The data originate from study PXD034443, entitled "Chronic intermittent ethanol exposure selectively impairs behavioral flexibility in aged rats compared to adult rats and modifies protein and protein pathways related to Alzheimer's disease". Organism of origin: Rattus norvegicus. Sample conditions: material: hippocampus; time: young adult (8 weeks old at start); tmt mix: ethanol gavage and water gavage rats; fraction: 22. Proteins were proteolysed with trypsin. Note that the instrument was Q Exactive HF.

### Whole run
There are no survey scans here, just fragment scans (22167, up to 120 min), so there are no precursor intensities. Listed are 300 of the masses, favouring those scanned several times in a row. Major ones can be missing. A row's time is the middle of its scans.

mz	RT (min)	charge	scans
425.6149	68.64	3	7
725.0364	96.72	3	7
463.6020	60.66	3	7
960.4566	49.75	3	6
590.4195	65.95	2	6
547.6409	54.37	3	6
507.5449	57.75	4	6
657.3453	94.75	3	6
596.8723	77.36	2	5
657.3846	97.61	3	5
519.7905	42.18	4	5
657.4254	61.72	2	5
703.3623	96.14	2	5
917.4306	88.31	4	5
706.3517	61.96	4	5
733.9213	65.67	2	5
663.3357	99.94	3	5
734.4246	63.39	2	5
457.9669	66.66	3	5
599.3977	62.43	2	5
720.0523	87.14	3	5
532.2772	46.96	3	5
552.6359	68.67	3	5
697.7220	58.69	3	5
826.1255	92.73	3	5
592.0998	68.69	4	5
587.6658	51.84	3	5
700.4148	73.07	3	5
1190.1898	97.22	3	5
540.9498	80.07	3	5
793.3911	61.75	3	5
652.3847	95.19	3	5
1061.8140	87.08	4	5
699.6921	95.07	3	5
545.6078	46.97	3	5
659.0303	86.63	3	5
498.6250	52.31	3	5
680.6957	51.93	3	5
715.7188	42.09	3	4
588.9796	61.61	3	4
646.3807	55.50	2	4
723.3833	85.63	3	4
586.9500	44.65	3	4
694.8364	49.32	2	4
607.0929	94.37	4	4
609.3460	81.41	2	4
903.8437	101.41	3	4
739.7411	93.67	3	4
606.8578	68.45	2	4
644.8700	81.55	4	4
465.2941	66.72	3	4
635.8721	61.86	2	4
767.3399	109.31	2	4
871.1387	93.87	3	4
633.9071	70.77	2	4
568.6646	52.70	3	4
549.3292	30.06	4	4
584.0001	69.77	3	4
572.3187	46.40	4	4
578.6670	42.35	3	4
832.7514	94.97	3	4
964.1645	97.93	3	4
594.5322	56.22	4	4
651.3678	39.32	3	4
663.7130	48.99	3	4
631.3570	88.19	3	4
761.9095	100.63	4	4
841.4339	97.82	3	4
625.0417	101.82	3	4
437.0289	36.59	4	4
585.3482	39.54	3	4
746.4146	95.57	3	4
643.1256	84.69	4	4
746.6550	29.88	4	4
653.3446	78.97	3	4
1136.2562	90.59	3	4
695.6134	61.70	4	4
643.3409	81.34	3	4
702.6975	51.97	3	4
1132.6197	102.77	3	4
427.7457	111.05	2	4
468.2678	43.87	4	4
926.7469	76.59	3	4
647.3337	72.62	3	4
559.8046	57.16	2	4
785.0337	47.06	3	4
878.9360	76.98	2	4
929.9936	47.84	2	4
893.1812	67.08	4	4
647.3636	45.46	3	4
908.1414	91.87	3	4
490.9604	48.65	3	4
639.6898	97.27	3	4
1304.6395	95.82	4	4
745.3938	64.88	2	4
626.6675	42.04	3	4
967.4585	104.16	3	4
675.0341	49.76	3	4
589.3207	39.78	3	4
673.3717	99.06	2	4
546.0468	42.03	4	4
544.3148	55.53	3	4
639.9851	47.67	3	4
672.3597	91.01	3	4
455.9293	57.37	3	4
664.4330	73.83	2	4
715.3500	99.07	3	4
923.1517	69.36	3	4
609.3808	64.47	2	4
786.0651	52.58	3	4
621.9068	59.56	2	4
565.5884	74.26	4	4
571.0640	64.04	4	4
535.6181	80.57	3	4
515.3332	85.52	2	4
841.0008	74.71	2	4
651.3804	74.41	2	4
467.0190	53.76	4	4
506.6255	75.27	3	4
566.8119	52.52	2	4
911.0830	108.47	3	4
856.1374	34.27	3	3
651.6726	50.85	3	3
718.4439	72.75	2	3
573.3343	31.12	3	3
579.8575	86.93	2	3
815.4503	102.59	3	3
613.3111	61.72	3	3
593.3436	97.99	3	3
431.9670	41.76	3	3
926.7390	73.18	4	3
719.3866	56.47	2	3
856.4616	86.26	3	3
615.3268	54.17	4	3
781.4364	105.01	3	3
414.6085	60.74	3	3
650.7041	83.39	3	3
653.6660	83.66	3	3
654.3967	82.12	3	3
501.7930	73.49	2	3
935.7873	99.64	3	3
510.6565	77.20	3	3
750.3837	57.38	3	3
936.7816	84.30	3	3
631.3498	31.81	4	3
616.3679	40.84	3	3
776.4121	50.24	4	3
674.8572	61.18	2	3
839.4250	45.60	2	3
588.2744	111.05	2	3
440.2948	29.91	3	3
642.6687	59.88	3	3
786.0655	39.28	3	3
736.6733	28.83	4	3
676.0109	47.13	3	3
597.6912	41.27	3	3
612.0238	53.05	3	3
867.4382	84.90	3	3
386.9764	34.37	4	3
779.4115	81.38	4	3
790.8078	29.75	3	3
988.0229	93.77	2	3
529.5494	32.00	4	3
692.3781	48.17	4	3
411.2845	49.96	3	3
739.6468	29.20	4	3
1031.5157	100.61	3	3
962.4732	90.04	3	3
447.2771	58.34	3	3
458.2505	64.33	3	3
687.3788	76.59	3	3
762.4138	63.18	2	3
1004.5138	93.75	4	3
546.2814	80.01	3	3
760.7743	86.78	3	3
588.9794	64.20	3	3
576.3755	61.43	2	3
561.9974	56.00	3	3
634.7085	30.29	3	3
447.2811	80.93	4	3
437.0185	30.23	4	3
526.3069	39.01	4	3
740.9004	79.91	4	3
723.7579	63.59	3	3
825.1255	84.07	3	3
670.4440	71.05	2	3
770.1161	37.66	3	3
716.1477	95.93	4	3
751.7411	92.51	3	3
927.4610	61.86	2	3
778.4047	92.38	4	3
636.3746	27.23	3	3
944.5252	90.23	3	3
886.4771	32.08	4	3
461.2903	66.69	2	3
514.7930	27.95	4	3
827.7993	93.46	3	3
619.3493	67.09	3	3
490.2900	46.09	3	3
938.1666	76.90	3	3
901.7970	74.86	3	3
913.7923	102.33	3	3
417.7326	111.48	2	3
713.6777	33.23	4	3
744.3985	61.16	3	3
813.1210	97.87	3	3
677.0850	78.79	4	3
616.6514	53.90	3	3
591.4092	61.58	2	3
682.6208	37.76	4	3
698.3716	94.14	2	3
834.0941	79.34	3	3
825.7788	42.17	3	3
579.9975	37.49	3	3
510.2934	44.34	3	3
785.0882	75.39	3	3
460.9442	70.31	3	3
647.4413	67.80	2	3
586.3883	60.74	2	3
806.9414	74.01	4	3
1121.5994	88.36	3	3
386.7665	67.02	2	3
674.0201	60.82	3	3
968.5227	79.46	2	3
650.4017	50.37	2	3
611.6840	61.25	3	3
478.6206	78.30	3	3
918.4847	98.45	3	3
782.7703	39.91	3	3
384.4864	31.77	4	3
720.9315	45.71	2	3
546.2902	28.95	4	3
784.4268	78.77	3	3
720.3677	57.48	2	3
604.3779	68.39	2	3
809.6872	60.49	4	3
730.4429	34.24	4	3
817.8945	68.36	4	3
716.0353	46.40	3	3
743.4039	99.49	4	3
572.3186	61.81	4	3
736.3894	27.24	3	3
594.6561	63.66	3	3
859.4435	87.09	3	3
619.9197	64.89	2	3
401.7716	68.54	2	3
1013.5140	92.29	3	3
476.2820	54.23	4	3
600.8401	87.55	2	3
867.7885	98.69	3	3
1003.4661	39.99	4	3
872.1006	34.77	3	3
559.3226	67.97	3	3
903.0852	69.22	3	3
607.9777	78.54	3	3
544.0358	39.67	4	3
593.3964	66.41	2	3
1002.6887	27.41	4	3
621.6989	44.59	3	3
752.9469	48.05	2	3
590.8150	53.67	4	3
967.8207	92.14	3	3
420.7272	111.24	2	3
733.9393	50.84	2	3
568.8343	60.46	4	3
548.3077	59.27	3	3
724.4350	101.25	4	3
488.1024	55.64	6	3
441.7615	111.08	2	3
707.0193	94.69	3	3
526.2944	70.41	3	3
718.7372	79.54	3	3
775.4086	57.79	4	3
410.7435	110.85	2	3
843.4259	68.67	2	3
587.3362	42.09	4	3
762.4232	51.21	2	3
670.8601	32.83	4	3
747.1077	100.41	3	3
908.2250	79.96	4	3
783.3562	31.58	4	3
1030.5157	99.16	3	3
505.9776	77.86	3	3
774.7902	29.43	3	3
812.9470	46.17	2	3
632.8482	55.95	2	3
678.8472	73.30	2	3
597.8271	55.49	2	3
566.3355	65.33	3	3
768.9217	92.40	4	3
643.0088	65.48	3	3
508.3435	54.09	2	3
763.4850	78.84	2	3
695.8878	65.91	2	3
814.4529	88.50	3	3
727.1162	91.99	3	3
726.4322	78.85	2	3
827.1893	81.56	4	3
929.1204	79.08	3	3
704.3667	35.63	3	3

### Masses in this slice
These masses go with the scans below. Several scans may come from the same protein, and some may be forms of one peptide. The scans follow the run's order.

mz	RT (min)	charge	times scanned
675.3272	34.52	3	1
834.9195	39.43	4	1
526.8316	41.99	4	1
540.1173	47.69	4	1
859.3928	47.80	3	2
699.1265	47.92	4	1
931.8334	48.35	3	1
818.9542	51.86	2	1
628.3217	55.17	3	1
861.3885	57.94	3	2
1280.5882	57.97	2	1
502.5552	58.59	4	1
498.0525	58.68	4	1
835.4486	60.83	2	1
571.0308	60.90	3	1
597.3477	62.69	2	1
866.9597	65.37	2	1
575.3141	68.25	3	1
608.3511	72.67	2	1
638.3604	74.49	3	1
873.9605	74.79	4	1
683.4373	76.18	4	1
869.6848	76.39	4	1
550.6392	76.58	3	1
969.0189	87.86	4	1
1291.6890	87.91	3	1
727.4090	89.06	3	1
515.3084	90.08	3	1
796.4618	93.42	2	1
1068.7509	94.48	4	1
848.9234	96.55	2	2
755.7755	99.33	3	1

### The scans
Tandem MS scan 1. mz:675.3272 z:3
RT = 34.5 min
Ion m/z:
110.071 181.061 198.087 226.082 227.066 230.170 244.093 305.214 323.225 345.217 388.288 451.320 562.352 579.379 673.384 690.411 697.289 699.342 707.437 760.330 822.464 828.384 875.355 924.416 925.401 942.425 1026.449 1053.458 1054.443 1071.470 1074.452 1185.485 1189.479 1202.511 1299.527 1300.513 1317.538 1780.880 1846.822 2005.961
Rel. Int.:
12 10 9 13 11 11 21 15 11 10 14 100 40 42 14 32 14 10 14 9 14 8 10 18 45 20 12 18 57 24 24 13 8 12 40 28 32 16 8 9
Peptide matches: {"QDAQDRLDEMDQQK[TMTpro]": "99%"}
From: Epidermal growth factor receptor substrate 15-like 1 (Eps15l1, A0A8I6A726)
Fragment matches:
451.320 → y1
1054.443 → b9-NH3
925.401 → b8-NH3
579.379 → y2
1299.527 → b11-H2O
562.352 → y2-NH3
1317.538 → b11
690.411 → y3-NH3
1300.513 → b11-NH3
1071.470 → b9
244.093 → b2
942.425 → b8
1053.458 → b9-H2O
924.416 → b8-H2O
1780.880 → y12
305.214 → tag ion
822.464 → y4
697.289 → b6-NH3
707.437 → y3
1185.485 → b10-NH3
226.082 → b2-H2O
1202.511 → b10
227.066 → b2-NH3

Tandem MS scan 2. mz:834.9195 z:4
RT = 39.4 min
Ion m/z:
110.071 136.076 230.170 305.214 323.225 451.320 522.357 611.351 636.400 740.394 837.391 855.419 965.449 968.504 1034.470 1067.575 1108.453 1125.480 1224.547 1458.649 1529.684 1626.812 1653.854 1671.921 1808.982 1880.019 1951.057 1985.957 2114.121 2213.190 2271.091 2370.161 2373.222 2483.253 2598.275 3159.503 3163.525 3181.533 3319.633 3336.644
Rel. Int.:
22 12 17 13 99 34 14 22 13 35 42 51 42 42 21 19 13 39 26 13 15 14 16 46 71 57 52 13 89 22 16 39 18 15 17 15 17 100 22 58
Peptide matches: unassigned

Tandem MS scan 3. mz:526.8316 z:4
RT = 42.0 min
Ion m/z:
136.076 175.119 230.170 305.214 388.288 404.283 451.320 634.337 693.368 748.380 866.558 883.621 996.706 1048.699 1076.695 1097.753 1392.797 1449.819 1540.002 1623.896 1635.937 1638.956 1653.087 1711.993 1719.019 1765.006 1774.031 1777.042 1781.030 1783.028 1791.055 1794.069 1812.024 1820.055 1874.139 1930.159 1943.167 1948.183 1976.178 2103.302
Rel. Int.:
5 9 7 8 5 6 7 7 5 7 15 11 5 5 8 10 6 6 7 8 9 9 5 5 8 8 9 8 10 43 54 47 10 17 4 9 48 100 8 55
Peptide matches: {"[TMTpro]-K[TMTpro]K[TMTpro]LEQLYNR": "90%"}
From: DCN1-like protein (Dcun1d1, A0A8I5ZYZ4)
Fragment matches:
175.119 → y1
305.214 → tag ion
1540.002 → b5
693.368 → y5
1653.087 → b6
136.076 → Imm-Y

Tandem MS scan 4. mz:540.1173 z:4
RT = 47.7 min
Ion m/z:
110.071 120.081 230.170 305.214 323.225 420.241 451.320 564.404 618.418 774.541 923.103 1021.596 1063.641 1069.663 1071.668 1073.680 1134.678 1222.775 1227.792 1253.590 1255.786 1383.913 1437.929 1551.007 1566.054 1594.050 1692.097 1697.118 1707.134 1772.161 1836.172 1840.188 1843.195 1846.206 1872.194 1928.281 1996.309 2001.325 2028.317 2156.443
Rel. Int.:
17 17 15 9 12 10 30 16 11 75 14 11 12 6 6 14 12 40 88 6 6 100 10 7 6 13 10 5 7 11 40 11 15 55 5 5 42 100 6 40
Peptide matches: {"[TMTpro]-K[TMTpro]VK[TMTpro]DPLIK[TMTpro]": "90%"}
From: Gamma-aminobutyric acid receptor subunit alpha-1 (Gabra1, P62813)
Fragment matches:
1383.913 → b4
774.541 → y4
451.320 → y1
564.404 → y2
1594.050 → b6
305.214 → tag ion
1707.134 → b7
1566.054 → a6

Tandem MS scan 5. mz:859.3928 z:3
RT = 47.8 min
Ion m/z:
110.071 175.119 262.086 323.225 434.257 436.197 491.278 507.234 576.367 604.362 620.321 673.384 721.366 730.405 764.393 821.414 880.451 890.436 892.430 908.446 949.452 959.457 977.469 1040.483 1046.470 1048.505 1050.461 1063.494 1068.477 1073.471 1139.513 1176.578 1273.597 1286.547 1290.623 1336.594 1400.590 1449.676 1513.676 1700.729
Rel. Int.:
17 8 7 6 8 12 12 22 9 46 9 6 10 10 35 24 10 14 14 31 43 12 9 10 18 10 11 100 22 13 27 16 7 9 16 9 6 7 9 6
Peptide matches: {"[TMTpro]-EGIC[Carbamidomethyl]GSC[Carbamidomethyl]AM[Oxidation]NINGGNTLAC[Carbamidomethyl]TR": "99%"}
From: Succinate dehydrogenase [ubiquinone] iron-sulfur subunit, mitochondrial (Sdhb, P21913)
Fragment matches:
1063.494 → y10
604.362 → b3
949.452 → y9
764.393 → b4
908.446 → b6
1139.513 → b8
821.414 → b5
1068.477 → b7
507.234 → y4
1046.470 → y10-NH3
1290.623 → y12
1176.578 → y11
892.430 → y8
890.436 → b6-H2O
436.197 → y3
491.278 → b2
1050.461 → b7-H2O
721.366 → y6
1040.483 → a7
880.451 → a6
1513.676 → b11
620.321 → y5
576.367 → a3
1336.594 → b10-CH4SO
1286.547 → b9
434.257 → b1
175.119 → y1
1449.676 → b11-CH4SO
262.086 → internal M[Oxidation]N
1273.597 → y12-NH3
1400.590 → b10

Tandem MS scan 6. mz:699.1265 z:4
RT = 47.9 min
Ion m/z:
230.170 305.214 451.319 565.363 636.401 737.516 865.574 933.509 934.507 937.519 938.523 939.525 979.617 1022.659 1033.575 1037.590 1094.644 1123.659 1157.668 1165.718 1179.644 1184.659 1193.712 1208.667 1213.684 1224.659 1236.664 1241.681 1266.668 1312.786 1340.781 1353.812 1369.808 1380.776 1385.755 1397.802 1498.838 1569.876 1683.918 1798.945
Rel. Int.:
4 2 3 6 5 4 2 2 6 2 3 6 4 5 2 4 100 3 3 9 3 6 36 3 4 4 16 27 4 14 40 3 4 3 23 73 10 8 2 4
Peptide matches: {"[TMTpro]-K[TMTpro]QEEFDIANN[Deamidated]GSSQANK[TMTpro]": "95%"}
From: Tripeptidyl-peptidase 2 (Tpp2, Q64560)
Fragment matches:
1385.755 → b6
1498.838 → b7
1569.876 → b8
565.363 → y2
636.401 → y3
1798.945 → b10
737.516 → b1
1123.659 → b4
451.319 → y1
938.523 → y6
1683.918 → b9
865.574 → b2
305.214 → tag ion

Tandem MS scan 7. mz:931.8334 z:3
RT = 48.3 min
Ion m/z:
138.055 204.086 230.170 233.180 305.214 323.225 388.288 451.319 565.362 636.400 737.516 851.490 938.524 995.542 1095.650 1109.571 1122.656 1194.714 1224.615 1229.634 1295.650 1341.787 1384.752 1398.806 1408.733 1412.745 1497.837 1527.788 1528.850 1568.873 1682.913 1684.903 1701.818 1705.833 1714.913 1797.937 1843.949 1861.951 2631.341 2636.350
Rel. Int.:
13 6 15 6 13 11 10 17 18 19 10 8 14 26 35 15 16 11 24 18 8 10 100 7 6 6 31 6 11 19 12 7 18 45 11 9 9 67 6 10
The same neutral mass as scan 6, at another charge and at about the same time. A modification may sit on another residue here, which would move the fragments between the two sites. The peaks in common include that scan's b1, y1, y2, y3 and y6.
Peptide matches: {"[TMTpro]-K[TMTpro]QEEFDIAN[Deamidated]NGSSQANK[TMTpro]": "90%", "[TMTpro]-K[TMTpro]QEEFDIANN[Deamidated]GSSQANK[TMTpro]": "5%"}
From: Tripeptidyl-peptidase 2 (Tpp2, Q64560)
Fragment matches (first sequence):
995.542 → y7
1224.615 → y9
636.400 → y3
565.362 → y2
451.319 → y1
938.524 → y6
305.214 → tag ion
737.516 → b1
1295.650 → y10
851.490 → y5
1684.903 → b9
1408.733 → y11

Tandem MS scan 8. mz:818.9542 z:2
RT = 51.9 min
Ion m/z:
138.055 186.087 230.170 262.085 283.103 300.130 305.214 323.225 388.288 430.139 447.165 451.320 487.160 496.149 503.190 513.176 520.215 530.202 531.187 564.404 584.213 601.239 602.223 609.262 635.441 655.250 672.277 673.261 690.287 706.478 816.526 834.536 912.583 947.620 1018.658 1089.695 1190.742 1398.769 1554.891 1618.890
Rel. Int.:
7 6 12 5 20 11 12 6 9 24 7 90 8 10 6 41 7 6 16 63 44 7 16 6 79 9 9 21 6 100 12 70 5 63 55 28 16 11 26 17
Peptide matches: {"QGNM[Oxidation]TAALQAALK[TMTpro]": "99%"}
From: Actin-related protein 2/3 complex subunit 5 (Arpc5, Q4KLF8)
Fragment matches:
706.478 → y4
451.320 → y1
635.441 → y3
834.536 → y5
564.404 → y2
947.620 → y6
1018.658 → y7
1089.695 → y8
430.139 → b4-NH3
673.261 → b7-NH3
283.103 → b3-NH3
602.223 → b6-NH3
531.187 → b5-NH3
1190.742 → y9
305.214 → tag ion
300.130 → b3
672.277 → b7-H2O
601.239 → b6-H2O
447.165 → b4
530.202 → b5-H2O
186.087 → b2
690.287 → b7
262.085 → internal NM[Oxidation]

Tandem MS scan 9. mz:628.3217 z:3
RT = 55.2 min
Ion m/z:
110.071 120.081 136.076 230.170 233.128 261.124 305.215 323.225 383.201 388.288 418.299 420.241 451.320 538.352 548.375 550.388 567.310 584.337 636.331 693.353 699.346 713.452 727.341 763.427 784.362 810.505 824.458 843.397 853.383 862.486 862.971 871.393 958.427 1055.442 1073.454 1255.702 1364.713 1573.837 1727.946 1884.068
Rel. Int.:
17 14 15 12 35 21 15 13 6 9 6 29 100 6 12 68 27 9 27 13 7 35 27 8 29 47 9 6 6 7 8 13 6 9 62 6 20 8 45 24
Peptide matches: {"[TMTpro]-DFC[Carbamidomethyl]GSSDPYVK[TMTpro]": "99%"}
From: Synaptotagmin-6 (Syt6, Q62746)
Fragment matches:
451.320 → y1
550.388 → y2
1073.454 → b7
810.505 → y4
713.452 → y3
233.128 → internal PY-CO
784.362 → b4
420.241 → b1
727.341 → b3
567.310 → b2
261.124 → internal PY
136.076 → Imm-Y
305.215 → tag ion
120.081 → Imm-F
871.393 → b5
1055.442 → b7-H2O
699.346 → a3
843.397 → a5
853.383 → b5-H2O
958.427 → b6

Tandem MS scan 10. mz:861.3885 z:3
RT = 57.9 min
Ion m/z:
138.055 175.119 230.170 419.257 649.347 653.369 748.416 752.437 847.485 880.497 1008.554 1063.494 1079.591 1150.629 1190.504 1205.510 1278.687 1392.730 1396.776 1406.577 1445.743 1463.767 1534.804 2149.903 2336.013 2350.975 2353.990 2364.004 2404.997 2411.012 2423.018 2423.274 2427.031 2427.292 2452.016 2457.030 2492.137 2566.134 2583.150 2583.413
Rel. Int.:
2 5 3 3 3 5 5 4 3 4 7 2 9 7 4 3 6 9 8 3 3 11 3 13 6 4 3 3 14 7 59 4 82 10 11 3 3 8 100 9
Peptide matches: {"[TMTpro]-EGIC[Carbamidomethyl]GSC[Carbamidomethyl]AMNINGGNTLAC[Carbamidomethyl]TR and a sodium ion in place of a proton (+21.982 Da), position not fixed by the fragments": "40%"}
From: Succinate dehydrogenase [ubiquinone] iron-sulfur subunit, mitochondrial (Sdhb, P21913), if the peptide is right
Fragment matches:
175.119 → y1
1406.577 → b10
1063.494 → y10

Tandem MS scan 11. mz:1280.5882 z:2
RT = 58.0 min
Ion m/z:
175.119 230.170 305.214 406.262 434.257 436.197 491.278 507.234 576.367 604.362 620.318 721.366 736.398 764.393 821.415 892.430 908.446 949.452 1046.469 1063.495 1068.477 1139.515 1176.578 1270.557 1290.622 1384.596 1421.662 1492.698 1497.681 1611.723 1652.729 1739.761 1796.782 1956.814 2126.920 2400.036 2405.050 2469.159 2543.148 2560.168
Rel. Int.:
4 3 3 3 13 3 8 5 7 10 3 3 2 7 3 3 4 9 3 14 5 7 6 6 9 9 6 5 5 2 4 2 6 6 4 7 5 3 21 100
Compared with scan 5, this peptide measures about 15.99 Da lighter. The peaks in common include that scan's y4, y5, y6, y8, y9, y10, y11 and y12. Shifted by that mass: scan 5's b9 to 1270.557, b10 to 1384.596, b11 to 1497.681.
Peptide matches: {"[TMTpro]-EGIC[Carbamidomethyl]GSC[Carbamidomethyl]AMNINGGNTLAC[Carbamidomethyl]TR": "99%"}
From: Succinate dehydrogenase [ubiquinone] iron-sulfur subunit, mitochondrial (Sdhb, P21913)
Fragment matches:
2560.168 → precursor
1063.495 → y10
434.257 → b1
604.362 → b3
949.452 → y9
1290.622 → y12
1384.596 → b10
491.278 → b2
1139.515 → b8
764.393 → b4
576.367 → a3
1270.557 → b9
1421.662 → y13
1176.578 → y11
1796.782 → y17
1956.814 → y18
1492.698 → y14
1497.681 → b11
1068.477 → b7
507.234 → y4
2126.920 → y20
1652.729 → y15
908.446 → b6
175.119 → y1
821.415 → b5
892.430 → y8
620.318 → y5
721.366 → y6
436.197 → y3
1046.469 → y10-NH3
406.262 → a1
305.214 → tag ion
736.398 → a4
1611.723 → b12
1739.761 → y16

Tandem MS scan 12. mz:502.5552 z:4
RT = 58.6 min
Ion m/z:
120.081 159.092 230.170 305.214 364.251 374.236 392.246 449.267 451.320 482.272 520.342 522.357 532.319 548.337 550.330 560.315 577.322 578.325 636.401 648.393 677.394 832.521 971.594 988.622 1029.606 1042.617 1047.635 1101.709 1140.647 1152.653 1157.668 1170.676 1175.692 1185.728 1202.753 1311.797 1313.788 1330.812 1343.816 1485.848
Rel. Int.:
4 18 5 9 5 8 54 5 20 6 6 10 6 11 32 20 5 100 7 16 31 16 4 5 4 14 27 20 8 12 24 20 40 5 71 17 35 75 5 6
Peptide matches: {"[TMTpro]-SWVQTLRPVNAK[TMTpro]": "99%"}
From: Tripeptidyl-peptidase 2 (Tpp2, Q64560)
Fragment matches:
578.325 → b2
1330.812 → y9
1202.753 → y8
392.246 → b1
1175.692 → b7
1313.788 → y9-NH3
550.330 → a2
677.394 → b3
1157.668 → b7-H2O
451.320 → y1
560.315 → b2-H2O
1101.709 → y7
159.092 → Imm-W
832.521 → y5
522.357 → y2
305.214 → tag ion
636.401 → y3
1485.848 → b10
988.622 → y6
364.251 → a1
1185.728 → y8-NH3
971.594 → y6-NH3

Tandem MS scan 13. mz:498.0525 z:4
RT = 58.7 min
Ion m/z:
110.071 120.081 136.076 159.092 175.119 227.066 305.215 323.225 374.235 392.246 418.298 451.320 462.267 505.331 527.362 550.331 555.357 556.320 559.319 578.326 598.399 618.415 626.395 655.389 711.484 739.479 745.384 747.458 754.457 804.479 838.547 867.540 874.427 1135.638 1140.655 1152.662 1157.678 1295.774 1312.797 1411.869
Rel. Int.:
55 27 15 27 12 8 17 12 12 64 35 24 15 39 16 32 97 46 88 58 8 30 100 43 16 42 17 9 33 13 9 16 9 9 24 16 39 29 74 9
Peptide matches: {"[TMTpro]-SWVQT[Dehydrated]LRPVNAK[TMTpro]": "35%"}
From: Tripeptidyl-peptidase 2 (Tpp2, Q64560), if the peptide is right
Fragment matches:
1312.797 → y9
392.246 → b1
578.326 → b2
1157.678 → b7
505.331 → y2-NH3
550.331 → a2
1295.774 → y9-NH3
159.092 → Imm-W
451.320 → y1
1140.655 → b7-NH3
305.215 → tag ion
1411.869 → y10

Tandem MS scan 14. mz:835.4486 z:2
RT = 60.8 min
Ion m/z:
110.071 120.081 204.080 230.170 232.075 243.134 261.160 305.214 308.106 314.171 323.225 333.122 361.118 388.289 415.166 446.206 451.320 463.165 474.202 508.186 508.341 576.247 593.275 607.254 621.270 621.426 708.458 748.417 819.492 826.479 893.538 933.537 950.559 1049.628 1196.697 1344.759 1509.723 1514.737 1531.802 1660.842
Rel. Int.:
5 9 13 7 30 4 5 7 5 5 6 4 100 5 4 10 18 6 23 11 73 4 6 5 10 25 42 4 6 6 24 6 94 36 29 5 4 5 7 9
Peptide matches: {"C[Carbamidomethyl]AEIFVGGQSIGK[TMTpro]": "99%"}
From: Phenylalanine--tRNA ligase beta subunit (Farsb, Q68FT7)
Fragment matches:
361.118 → b3
950.559 → y7
508.341 → y2
708.458 → y4
1049.628 → y8
232.075 → b2
1196.697 → y9
621.426 → y3
893.538 → y6
474.202 → b4
451.320 → y1
204.080 → a2
446.206 → a4
621.270 → b5
120.081 → Imm-F
305.214 → tag ion
933.537 → y7-NH3
593.275 → a5
819.492 → y5-NH3
314.171 → internal AEI
261.160 → internal IF
333.122 → a3
243.134 → internal EI

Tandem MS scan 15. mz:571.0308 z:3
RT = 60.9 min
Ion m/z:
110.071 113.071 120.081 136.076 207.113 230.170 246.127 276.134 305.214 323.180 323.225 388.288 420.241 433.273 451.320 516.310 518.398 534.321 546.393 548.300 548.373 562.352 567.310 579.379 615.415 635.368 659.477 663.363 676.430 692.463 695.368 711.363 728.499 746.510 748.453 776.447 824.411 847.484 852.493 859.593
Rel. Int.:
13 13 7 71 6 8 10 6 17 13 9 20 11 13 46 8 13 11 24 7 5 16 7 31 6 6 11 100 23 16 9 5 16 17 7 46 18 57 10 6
Peptide matches: {"K[TMTpro]LLSLC[Carbamidomethyl]LQK[TMTpro]": "90%", "[TMTpro]-KLLSLC[Carbamidomethyl]LQK[TMTpro]": "5%"}
From: STE20/SPS1-related proline-alanine-rich protein kinase (Stk39, O88506)
Fragment matches (first sequence):
451.320 → y1
579.379 → y2
546.393 → b2
746.510 → b4
305.214 → tag ion
728.499 → b4-H2O
692.463 → y3
562.352 → y2-NH3
518.398 → a2
659.477 → b3
852.493 → y4
859.593 → b5

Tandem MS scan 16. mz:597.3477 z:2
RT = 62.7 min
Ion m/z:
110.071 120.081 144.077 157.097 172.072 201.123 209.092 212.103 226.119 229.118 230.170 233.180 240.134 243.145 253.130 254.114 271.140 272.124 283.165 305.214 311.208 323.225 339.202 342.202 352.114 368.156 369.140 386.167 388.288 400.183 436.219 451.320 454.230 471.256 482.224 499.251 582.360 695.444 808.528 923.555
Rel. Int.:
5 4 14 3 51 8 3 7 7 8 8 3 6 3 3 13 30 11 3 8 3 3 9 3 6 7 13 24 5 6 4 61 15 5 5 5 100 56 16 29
Peptide matches: {"NGVDLLMK[TMTpro]": "99%"}
From: Actin-related protein 2/3 complex subunit 5 (Arpc5, Q4KLF8)
Fragment matches:
582.360 → y2
451.320 → y1
695.444 → y3
172.072 → b2
271.140 → b3
923.555 → y5
386.167 → b4
808.528 → y4
144.077 → a2
254.114 → b3-NH3
369.140 → b4-NH3
272.124 → internal GVD
229.118 → internal DL
201.123 → internal DL-CO
305.214 → tag ion
368.156 → b4-H2O
482.224 → b5-NH3
471.256 → a5
499.251 → b5
243.145 → a3
342.202 → internal DLL
253.130 → b3-H2O
157.097 → internal GV

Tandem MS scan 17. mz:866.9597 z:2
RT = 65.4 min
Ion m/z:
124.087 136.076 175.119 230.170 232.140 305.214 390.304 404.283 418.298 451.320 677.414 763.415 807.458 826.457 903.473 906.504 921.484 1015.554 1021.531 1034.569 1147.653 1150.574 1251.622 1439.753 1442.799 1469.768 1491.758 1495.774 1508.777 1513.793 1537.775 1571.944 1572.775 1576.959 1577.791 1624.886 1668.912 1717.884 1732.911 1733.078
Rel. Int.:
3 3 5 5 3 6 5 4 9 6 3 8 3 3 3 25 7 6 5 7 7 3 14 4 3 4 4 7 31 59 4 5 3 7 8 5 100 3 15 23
Peptide matches: {"[TMTpro]-ITEDGTLLYTM[Oxidation]R": "90%"}
From: Gamma-aminobutyric acid receptor subunit alpha-1 (Gabra1, P62813)
Fragment matches:
906.504 → y8-CH4SO
1732.911 → precursor
1251.622 → y11-CH4SO
418.298 → b1
763.415 → b4
1147.653 → b8
1034.569 → b7
921.484 → b6
305.214 → tag ion
390.304 → a1
1021.531 → y9-CH4SO
175.119 → y1
1150.574 → y10-CH4SO
903.473 → b6-H2O
136.076 → Imm-Y

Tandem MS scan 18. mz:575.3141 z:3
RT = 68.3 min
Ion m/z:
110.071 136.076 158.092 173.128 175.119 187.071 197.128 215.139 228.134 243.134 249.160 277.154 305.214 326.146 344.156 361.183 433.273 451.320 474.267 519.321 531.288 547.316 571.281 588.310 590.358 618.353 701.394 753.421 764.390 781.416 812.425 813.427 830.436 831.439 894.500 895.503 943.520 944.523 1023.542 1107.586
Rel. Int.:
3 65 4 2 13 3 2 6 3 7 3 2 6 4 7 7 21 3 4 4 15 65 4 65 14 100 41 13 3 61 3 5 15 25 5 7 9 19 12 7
Peptide matches: unassigned

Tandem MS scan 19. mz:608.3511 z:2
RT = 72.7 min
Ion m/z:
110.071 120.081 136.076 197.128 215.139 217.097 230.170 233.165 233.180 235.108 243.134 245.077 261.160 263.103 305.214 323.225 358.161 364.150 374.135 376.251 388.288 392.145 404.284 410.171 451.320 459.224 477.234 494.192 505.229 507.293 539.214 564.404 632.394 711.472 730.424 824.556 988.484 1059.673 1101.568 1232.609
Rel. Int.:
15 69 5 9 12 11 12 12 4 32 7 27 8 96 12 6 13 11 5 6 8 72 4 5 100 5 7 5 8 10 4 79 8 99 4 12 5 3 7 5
Peptide matches: {"FDEIFLK[TMTpro]": "98%"}
From: Epidermal growth factor receptor substrate 15-like 1 (Eps15l1, A0A8I6A726)
Fragment matches:
451.320 → y1
711.472 → y3
263.103 → b2
564.404 → y2
392.145 → b3
120.081 → Imm-F
235.108 → a2
245.077 → internal DE
358.161 → internal DEI
305.214 → tag ion
233.165 → internal IF-CO
215.139 → internal EI-CO
824.556 → y4
364.150 → a3
505.229 → b4
261.160 → internal IF
243.134 → internal EI
477.234 → a4
374.135 → b3-H2O

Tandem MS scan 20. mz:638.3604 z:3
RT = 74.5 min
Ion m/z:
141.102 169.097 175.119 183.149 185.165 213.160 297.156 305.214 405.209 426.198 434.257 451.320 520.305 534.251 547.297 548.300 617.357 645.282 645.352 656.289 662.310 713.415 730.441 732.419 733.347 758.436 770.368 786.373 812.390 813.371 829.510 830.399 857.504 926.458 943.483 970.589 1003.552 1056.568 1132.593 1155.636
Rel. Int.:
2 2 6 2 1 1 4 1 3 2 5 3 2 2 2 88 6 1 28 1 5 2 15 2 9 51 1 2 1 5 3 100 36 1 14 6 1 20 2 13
Peptide matches: {"[TMTpro]-ENPLVILPAQETER": "99%"}
From: Synembryn (Ric8a, A0A1L1WKK3)
Fragment matches:
830.399 → y7
548.300 → b2
758.436 → b4
857.504 → b5
645.352 → b3
1056.568 → y9
730.441 → a4
943.483 → y8
1155.636 → y10
733.347 → y6
175.119 → y1
970.589 → b6
617.357 → a3
813.371 → y7-NH3
662.310 → y5
434.257 → b1
297.156 → internal PAQ
405.209 → y3
829.510 → a5
426.198 → internal PAQE
141.102 → internal PA-CO
169.097 → internal PA
534.251 → y4
520.305 → a2
812.390 → y7-H2O
185.165 → internal LV-CO
213.160 → internal LV
305.214 → tag ion
645.282 → y5-NH3
656.289 → internal PAQETE
926.458 → y8-NH3

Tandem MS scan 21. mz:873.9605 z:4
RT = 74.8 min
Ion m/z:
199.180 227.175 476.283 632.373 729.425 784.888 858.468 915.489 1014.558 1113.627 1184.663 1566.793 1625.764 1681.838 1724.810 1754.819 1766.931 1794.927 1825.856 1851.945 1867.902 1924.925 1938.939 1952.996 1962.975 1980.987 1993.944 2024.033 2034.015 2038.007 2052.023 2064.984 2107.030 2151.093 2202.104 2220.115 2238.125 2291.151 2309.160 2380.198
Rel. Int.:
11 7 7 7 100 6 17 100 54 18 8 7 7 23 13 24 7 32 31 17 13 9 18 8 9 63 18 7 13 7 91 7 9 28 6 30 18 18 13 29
Peptide matches: {"[TMTpro]-ILTVEDHYYEGGIGEAVSAAVVGEPGVTVTR": "99%"}
From: a variant or close relative of Transketolase (Tkt, P50137)
Fragment matches:
729.425 → y7
915.489 → y9
2052.023 → b16
1980.987 → b15
1014.558 → y10
1794.927 → b13
2220.115 → b18-H2O
2380.198 → b20
2151.093 → b17
1681.838 → b12
2291.151 → b19-H2O
1113.627 → y11
2238.125 → b18
858.468 → y8
1851.945 → b14
2034.015 → b16-H2O
2309.160 → b19
1962.975 → b15-H2O
1184.663 → y12
1952.996 → a15
1766.931 → a13
2024.033 → a16
632.373 → y6
476.283 → y4

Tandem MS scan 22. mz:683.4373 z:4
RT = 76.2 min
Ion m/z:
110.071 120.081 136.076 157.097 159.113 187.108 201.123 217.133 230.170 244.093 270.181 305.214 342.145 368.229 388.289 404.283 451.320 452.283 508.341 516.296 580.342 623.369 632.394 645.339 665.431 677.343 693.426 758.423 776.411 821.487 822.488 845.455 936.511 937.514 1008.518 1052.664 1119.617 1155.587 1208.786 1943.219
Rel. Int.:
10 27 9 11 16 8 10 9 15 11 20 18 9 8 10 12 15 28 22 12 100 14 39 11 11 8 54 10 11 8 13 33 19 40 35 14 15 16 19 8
Peptide matches: {"[TMTpro]-VLDPFTIK[TMTpro]PLDK[TMTpro]K[TMTpro]": "90%"}
From: Transketolase (Tkt, P50137)
Fragment matches:
632.394 → b3
120.081 → Imm-F
1208.786 → y5
305.214 → tag ion
451.320 → y1
404.283 → b1

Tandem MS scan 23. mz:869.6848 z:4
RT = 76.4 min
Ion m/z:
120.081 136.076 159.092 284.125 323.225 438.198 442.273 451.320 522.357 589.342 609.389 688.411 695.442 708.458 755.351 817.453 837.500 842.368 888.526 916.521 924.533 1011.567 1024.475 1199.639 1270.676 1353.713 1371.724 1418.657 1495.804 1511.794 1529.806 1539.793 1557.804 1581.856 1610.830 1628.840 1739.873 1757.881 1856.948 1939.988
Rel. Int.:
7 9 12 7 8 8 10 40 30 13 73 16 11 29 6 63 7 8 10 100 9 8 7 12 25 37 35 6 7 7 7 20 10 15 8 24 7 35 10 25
Peptide matches: {"[TMTpro]-HFVEVPEGATWAEVTVC[Carbamidomethyl]SC[Carbamidomethyl]SSEVSAK[TMTpro] via the M+1 peak": "99%"}
From: Tripeptidyl-peptidase 2 (Tpp2, Q64560)
Fragment matches:
916.521 → b5
609.389 → y3
817.453 → b4
451.320 → y1
1353.713 → b10-H2O
1371.724 → b10
1757.881 → b13
522.357 → y2
708.458 → y4
1270.676 → b9
1939.988 → b15-H2O
1628.840 → b12
1539.793 → b11-H2O
688.411 → b3
589.342 → b2
159.092 → Imm-W
1199.639 → b8
1557.804 → b11
442.273 → b1
1856.948 → b14
888.526 → a5
924.533 → y6
1011.567 → y7
1610.830 → b12-H2O
284.125 → internal PEG
837.500 → y5
1739.873 → b13-H2O
120.081 → Imm-F
1529.806 → a11
1418.657 → y10

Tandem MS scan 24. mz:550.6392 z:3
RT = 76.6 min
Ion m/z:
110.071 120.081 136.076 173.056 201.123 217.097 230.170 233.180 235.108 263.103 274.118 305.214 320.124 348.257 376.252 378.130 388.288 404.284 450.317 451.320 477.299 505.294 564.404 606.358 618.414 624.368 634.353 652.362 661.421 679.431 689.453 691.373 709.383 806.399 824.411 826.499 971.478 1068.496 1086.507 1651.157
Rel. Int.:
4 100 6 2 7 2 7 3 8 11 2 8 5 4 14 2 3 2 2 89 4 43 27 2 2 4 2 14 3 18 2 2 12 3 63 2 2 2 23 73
Peptide matches: {"[TMTpro]-AEFGDFDIK[TMTpro]": "99%"}
From: PHD finger protein 6 (Phf6, A6KUK6)
Fragment matches:
120.081 → Imm-F
451.320 → y1
824.411 → b5
505.294 → b2
564.404 → y2
1086.507 → b7
679.431 → y3
652.362 → b3
376.252 → b1
709.383 → b4
263.103 → internal DF
305.214 → tag ion
235.108 → internal DF-CO
320.124 → internal FGD
624.368 → a3
477.299 → a2
348.257 → a1
806.399 → b5-H2O
661.421 → y3-H2O
1068.496 → b7-H2O
634.353 → b3-H2O
691.373 → b4-H2O
971.478 → b6
378.130 → internal DFD
826.499 → y4
173.056 → internal GD

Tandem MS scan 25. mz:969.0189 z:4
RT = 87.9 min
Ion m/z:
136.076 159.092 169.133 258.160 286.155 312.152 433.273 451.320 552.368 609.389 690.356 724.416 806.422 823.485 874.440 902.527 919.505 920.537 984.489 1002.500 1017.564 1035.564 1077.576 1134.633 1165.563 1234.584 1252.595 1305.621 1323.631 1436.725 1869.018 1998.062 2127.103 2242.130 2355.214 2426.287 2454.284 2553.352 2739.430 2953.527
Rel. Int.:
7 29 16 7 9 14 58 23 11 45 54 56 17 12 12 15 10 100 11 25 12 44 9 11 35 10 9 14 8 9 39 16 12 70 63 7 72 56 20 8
Peptide matches: {"[TMTpro]-QPC[Carbamidomethyl]PSQYSAIK[TMTpro]EEDLVVWVDPVDGTK[TMTpro]": "99%"}
From: 3'(2'),5'-bisphosphate nucleotidase 1 (Bpnt1, Q9Z1N4)
Fragment matches:
920.537 → y6
2454.284 → b16
2242.130 → b14
2355.214 → b15
433.273 → b1
724.416 → y4
2553.352 → b17
690.356 → b3
609.389 → y3
1035.564 → y7
1869.018 → b11
1165.563 → b7
159.092 → Imm-W
1002.500 → b6
451.320 → y1
2739.430 → b18
806.422 → internal K[TMTpro]EED
1998.062 → b12
902.527 → y6-H2O
1305.621 → b9-H2O
823.485 → y5
874.440 → b5
2127.103 → b13
552.368 → y2
984.489 → b6-H2O
1134.633 → y8
1234.584 → b8-H2O
1436.725 → b10
286.155 → internal VW
1252.595 → b8
1323.631 → b9
2953.527 → b20
258.160 → internal VW-CO
136.076 → Imm-Y
2426.287 → a16

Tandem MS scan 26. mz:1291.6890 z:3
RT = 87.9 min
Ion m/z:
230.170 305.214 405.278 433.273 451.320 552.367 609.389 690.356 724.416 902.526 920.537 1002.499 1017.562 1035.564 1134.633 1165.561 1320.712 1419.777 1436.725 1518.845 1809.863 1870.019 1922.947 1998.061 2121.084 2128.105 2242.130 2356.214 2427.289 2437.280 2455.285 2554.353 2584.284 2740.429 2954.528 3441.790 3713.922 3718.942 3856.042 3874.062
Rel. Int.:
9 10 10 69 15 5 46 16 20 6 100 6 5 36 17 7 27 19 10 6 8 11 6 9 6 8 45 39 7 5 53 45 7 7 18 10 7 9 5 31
Same neutral mass as scan 25, at another charge and at about the same time. Recurring here: that scan's b14, y1, y2, y3, y4, y6, y7 and y8.
Peptide matches: {"[TMTpro]-QPC[Carbamidomethyl]PSQYSAIK[TMTpro]EEDLVVWVDPVDGTK[TMTpro]": "99%"}
From: 3'(2'),5'-bisphosphate nucleotidase 1 (Bpnt1, Q9Z1N4)
Fragment matches:
920.537 → y6
433.273 → b1
609.389 → y3
2242.130 → b14
1035.564 → y7
1320.712 → y9
724.416 → y4
1419.777 → y10
1134.633 → y8
690.356 → b3
451.320 → y1
405.278 → a1
1436.725 → b10
305.214 → tag ion
1998.061 → b12
1165.561 → b7
1518.845 → y11
1002.499 → b6
902.526 → y6-H2O
552.367 → y2
1017.562 → y7-H2O

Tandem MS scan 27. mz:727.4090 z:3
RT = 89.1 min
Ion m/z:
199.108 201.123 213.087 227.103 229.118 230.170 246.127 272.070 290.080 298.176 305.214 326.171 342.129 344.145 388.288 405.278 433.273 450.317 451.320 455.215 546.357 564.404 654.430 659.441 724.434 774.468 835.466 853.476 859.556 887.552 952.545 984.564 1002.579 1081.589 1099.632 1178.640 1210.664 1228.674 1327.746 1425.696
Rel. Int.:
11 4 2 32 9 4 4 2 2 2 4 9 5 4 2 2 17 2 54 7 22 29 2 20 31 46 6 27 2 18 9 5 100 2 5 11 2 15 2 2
Peptide matches: {"[TMTpro]-QLLDLDPEVEC[Carbamidomethyl]LK[TMTpro]": "99%"}
From: Golgi phosphoprotein 3 (Golph3, Q9ERE4)
Fragment matches:
1002.579 → b6
451.320 → y1
774.468 → b4
227.103 → internal PE
724.434 → y3
564.404 → y2
853.476 → y4
546.357 → b2
659.441 → b3
887.552 → b5
433.273 → b1
1228.674 → b8
199.108 → internal PE-CO
1178.640 → y7
229.118 → internal LD
326.171 → internal LDP
952.545 → y5
455.215 → internal LDPE
835.466 → y4-H2O
342.129 → internal DPE
984.564 → b6-H2O
1099.632 → b7
201.123 → internal LD-CO
305.214 → tag ion
344.145 → internal DLD
1081.589 → y6
213.087 → internal DP
290.080 → internal EC[Carbamidomethyl]
272.070 → internal EC[Carbamidomethyl]-H2O
1210.664 → b8-H2O
859.556 → a5
405.278 → a1
1327.746 → b9

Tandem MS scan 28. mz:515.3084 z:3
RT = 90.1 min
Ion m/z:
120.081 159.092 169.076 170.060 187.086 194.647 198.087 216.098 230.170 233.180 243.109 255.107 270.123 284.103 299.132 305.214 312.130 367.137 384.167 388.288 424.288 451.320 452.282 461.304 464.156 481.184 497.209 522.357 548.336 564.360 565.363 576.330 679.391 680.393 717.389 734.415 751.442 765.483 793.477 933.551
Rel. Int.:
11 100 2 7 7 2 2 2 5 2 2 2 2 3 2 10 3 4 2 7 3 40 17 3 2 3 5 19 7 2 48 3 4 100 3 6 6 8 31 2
Peptide matches: {"[TMTpro]-FLDLWNK[TMTpro]": "98%"}
From: DCN1-like protein (Dcun1d1, A0A8I5ZYZ4)
Fragment matches:
680.393 → b3
159.092 → Imm-W
565.363 → b2
451.320 → y1
793.477 → b4
452.282 → b1
120.081 → Imm-F
305.214 → tag ion
765.483 → a4
548.336 → y2-NH3
734.415 → y3-NH3
751.442 → y3
424.288 → a1

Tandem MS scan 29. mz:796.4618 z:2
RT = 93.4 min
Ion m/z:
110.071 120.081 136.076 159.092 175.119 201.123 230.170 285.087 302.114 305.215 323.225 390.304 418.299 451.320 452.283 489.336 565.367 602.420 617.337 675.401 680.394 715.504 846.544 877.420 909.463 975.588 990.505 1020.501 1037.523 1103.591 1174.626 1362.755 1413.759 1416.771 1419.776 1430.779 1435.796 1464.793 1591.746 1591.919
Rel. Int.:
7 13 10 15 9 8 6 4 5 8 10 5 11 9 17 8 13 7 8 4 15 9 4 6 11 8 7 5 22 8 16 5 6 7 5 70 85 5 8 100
Peptide matches: {"[TMTpro]-LALLMELSQNR": "99%"}
From: VPS8 subunit of CORVET complex (Vps8, A0A8I5XWN5)
Fragment matches:
1591.919 → precursor
1174.626 → y10
418.299 → b1
715.504 → b4
175.119 → y1
305.215 → tag ion
975.588 → b6
617.337 → y5
489.336 → b2
1103.591 → y9
990.505 → y8
602.420 → b3
877.420 → y7
390.304 → a1
846.544 → b5

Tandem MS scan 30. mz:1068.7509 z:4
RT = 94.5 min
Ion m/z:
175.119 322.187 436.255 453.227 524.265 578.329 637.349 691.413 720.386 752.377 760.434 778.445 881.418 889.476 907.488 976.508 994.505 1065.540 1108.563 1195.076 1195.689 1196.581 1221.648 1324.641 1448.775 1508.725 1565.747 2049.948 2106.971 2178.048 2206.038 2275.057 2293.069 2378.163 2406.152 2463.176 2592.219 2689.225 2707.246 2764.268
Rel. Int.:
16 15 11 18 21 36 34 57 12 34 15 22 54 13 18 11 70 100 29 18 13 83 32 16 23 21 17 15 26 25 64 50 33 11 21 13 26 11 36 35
Peptide matches: {"[TMTpro]-MAAISESNINLC[Carbamidomethyl]GSHC[Carbamidomethyl]GVSIGEDGPSQMALEDLAMFR": "99%"}
From: Transketolase (Tkt, P50137)
Fragment matches:
1065.540 → y9
1196.581 → y10
2206.038 → b18
691.413 → b4
881.418 → y7
2275.057 → b19-H2O
578.329 → b3
2707.246 → b23
2764.268 → b24
752.377 → y6
637.349 → y5
2293.069 → b19
1221.648 → b9
1108.563 → b8
2106.971 → b17
2592.219 → b22
2178.048 → a18
1448.775 → b11
778.445 → b5
524.265 → y4
1508.725 → y13
2406.152 → b20
453.227 → y3
907.488 → b6
1195.076 → b20-NH3^2+
1565.747 → y14
1324.641 → y11
175.119 → y1
760.434 → b5-H2O
322.187 → y2
2049.948 → b16
889.476 → b6-H2O
2463.176 → b21
976.508 → b7-H2O
2378.163 → a20
436.255 → b1
2689.225 → b23-H2O

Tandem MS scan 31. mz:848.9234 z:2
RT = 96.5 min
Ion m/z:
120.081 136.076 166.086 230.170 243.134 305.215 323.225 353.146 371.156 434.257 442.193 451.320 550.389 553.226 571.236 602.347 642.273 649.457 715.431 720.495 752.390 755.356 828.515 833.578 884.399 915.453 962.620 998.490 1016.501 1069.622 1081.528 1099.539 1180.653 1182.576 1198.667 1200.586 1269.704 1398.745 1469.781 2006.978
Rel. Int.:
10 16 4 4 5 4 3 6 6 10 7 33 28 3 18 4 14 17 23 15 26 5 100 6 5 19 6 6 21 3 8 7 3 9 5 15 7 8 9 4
Peptide matches: unidentified

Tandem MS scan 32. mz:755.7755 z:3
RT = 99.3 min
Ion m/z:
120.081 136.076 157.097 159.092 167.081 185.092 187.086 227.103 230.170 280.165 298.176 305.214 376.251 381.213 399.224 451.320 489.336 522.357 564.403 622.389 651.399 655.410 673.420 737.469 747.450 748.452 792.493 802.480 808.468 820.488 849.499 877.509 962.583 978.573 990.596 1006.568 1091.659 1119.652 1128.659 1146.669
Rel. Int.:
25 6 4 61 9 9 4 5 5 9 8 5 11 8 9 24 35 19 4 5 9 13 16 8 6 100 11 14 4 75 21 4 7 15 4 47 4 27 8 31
Peptide matches: {"[TMTpro]-ALPSFWIPSLTPEAK[TMTpro]": "99%"}
From: Nitric oxide synthase-interacting protein (Nosip, A0A8I5ZL30)
Fragment matches:
748.452 → y4
820.488 → b5
159.092 → Imm-W
1006.568 → b6
489.336 → b2
1146.669 → y8
1119.652 → b7
120.081 → Imm-F
451.320 → y1
849.499 → y5
522.357 → y2
673.420 → b4
978.573 → a6
802.480 → b5-H2O
655.410 → b4-H2O
376.251 → b1
792.493 → a5
185.092 → internal PS
651.399 → y3
399.224 → internal PSLT
280.165 → internal LPS-H2O
167.081 → internal PS-H2O
298.176 → internal LPS
1128.659 → y8-H2O
962.583 → y6
227.103 → internal PE
305.214 → tag ion
157.097 → internal PS-CO
1091.659 → a7

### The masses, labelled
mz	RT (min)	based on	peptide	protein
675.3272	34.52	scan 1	QDAQDRLDEMDQQK[TMTpro]	Eps15l1
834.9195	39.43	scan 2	unknown	-
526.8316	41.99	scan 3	[TMTpro]-K[TMTpro]K[TMTpro]LEQLYNR	Dcun1d1
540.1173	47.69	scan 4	[TMTpro]-K[TMTpro]VK[TMTpro]DPLIK[TMTpro]	Gabra1
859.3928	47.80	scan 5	[TMTpro]-EGIC[Carbamidomethyl]GSC[Carbamidomethyl]AM[Oxidation]NINGGNTLAC[Carbamidomethyl]TR	Sdhb
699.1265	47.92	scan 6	[TMTpro]-K[TMTpro]QEEFDIANN[Deamidated]GSSQANK[TMTpro]	Tpp2
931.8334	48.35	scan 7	[TMTpro]-K[TMTpro]QEEFDIAN[Deamidated]NGSSQANK[TMTpro] (site uncertain)	Tpp2
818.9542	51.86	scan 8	QGNM[Oxidation]TAALQAALK[TMTpro]	Arpc5
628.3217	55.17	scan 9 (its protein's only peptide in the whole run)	[TMTpro]-DFC[Carbamidomethyl]GSSDPYVK[TMTpro]	Syt6 (rests on one peptide)
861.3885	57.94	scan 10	[TMTpro]-EGIC[Carbamidomethyl]GSC[Carbamidomethyl]AMNINGGNTLAC[Carbamidomethyl]TR and a sodium ion in place of a proton (+21.982 Da), position not fixed by the fragments (only a guess)	Sdhb, if the peptide is right
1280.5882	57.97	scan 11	[TMTpro]-EGIC[Carbamidomethyl]GSC[Carbamidomethyl]AMNINGGNTLAC[Carbamidomethyl]TR	Sdhb
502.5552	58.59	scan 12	[TMTpro]-SWVQTLRPVNAK[TMTpro]	Tpp2
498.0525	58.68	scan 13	[TMTpro]-SWVQT[Dehydrated]LRPVNAK[TMTpro] (only a guess)	Tpp2, if the peptide is right
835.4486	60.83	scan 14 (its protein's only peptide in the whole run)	C[Carbamidomethyl]AEIFVGGQSIGK[TMTpro]	Farsb (rests on one peptide)
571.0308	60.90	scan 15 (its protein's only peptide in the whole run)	K[TMTpro]LLSLC[Carbamidomethyl]LQK[TMTpro] (site uncertain)	Stk39 (rests on one peptide)
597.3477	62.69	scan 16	NGVDLLMK[TMTpro]	Arpc5
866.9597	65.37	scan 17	[TMTpro]-ITEDGTLLYTM[Oxidation]R	Gabra1
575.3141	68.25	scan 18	unknown	-
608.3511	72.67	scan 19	FDEIFLK[TMTpro]	Eps15l1
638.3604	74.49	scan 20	[TMTpro]-ENPLVILPAQETER	Ric8a
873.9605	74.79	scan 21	[TMTpro]-ILTVEDHYYEGGIGEAVSAAVVGEPGVTVTR	a variant or close relative of Tkt
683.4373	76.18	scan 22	[TMTpro]-VLDPFTIK[TMTpro]PLDK[TMTpro]K[TMTpro]	Tkt
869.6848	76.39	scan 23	[TMTpro]-HFVEVPEGATWAEVTVC[Carbamidomethyl]SC[Carbamidomethyl]SSEVSAK[TMTpro] via the M+1 peak	Tpp2
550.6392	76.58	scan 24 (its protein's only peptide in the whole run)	[TMTpro]-AEFGDFDIK[TMTpro]	Phf6 (rests on one peptide)
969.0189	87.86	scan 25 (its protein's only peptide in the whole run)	[TMTpro]-QPC[Carbamidomethyl]PSQYSAIK[TMTpro]EEDLVVWVDPVDGTK[TMTpro]	Bpnt1 (rests on one peptide)
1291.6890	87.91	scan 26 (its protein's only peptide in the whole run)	[TMTpro]-QPC[Carbamidomethyl]PSQYSAIK[TMTpro]EEDLVVWVDPVDGTK[TMTpro]	Bpnt1 (rests on one peptide)
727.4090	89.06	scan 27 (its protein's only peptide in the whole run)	[TMTpro]-QLLDLDPEVEC[Carbamidomethyl]LK[TMTpro]	Golph3 (rests on one peptide)
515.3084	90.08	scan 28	[TMTpro]-FLDLWNK[TMTpro]	Dcun1d1
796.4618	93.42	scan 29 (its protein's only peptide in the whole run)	[TMTpro]-LALLMELSQNR	Vps8 (rests on one peptide)
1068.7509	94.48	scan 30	[TMTpro]-MAAISESNINLC[Carbamidomethyl]GSHC[Carbamidomethyl]GVSIGEDGPSQMALEDLAMFR	Tkt
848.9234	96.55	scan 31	unknown	-
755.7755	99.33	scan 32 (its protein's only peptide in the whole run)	[TMTpro]-ALPSFWIPSLTPEAK[TMTpro]	Nosip (rests on one peptide)

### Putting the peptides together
- Scans 1 and 19: 2 peptides of Epidermal growth factor receptor substrate 15-like 1 (Eps15l1, A0A8I6A726). These scans cover residues 279-285 and 443-456 of its 925 residues.
- Scans 3 and 28: 2 peptides of DCN1-like protein (Dcun1d1, A0A8I5ZYZ4). These scans cover residues 78-86 and 207-213 of its 274 residues.
- Scans 4 and 17: 2 peptides of Gamma-aminobutyric acid receptor subunit alpha-1 (Gabra1, P62813). These scans cover residues 147-158 and 355-362 of its 455 residues.
- Scans 6, 7, 12 and 23: 3 peptides of Tripeptidyl-peptidase 2 (Tpp2, Q64560). These scans cover residues 152-168, 662-687 and 792-803 of its 1249 residues. Scan 13 may belong here too.
- Scans 8 and 16: 2 peptides of Actin-related protein 2/3 complex subunit 5 (Arpc5, Q4KLF8). These scans cover residues 48-60 and 101-108 of its 151 residues.
- Scans 21, 22 and 30: 3 peptides of Transketolase (Tkt, P50137) or of its close relatives.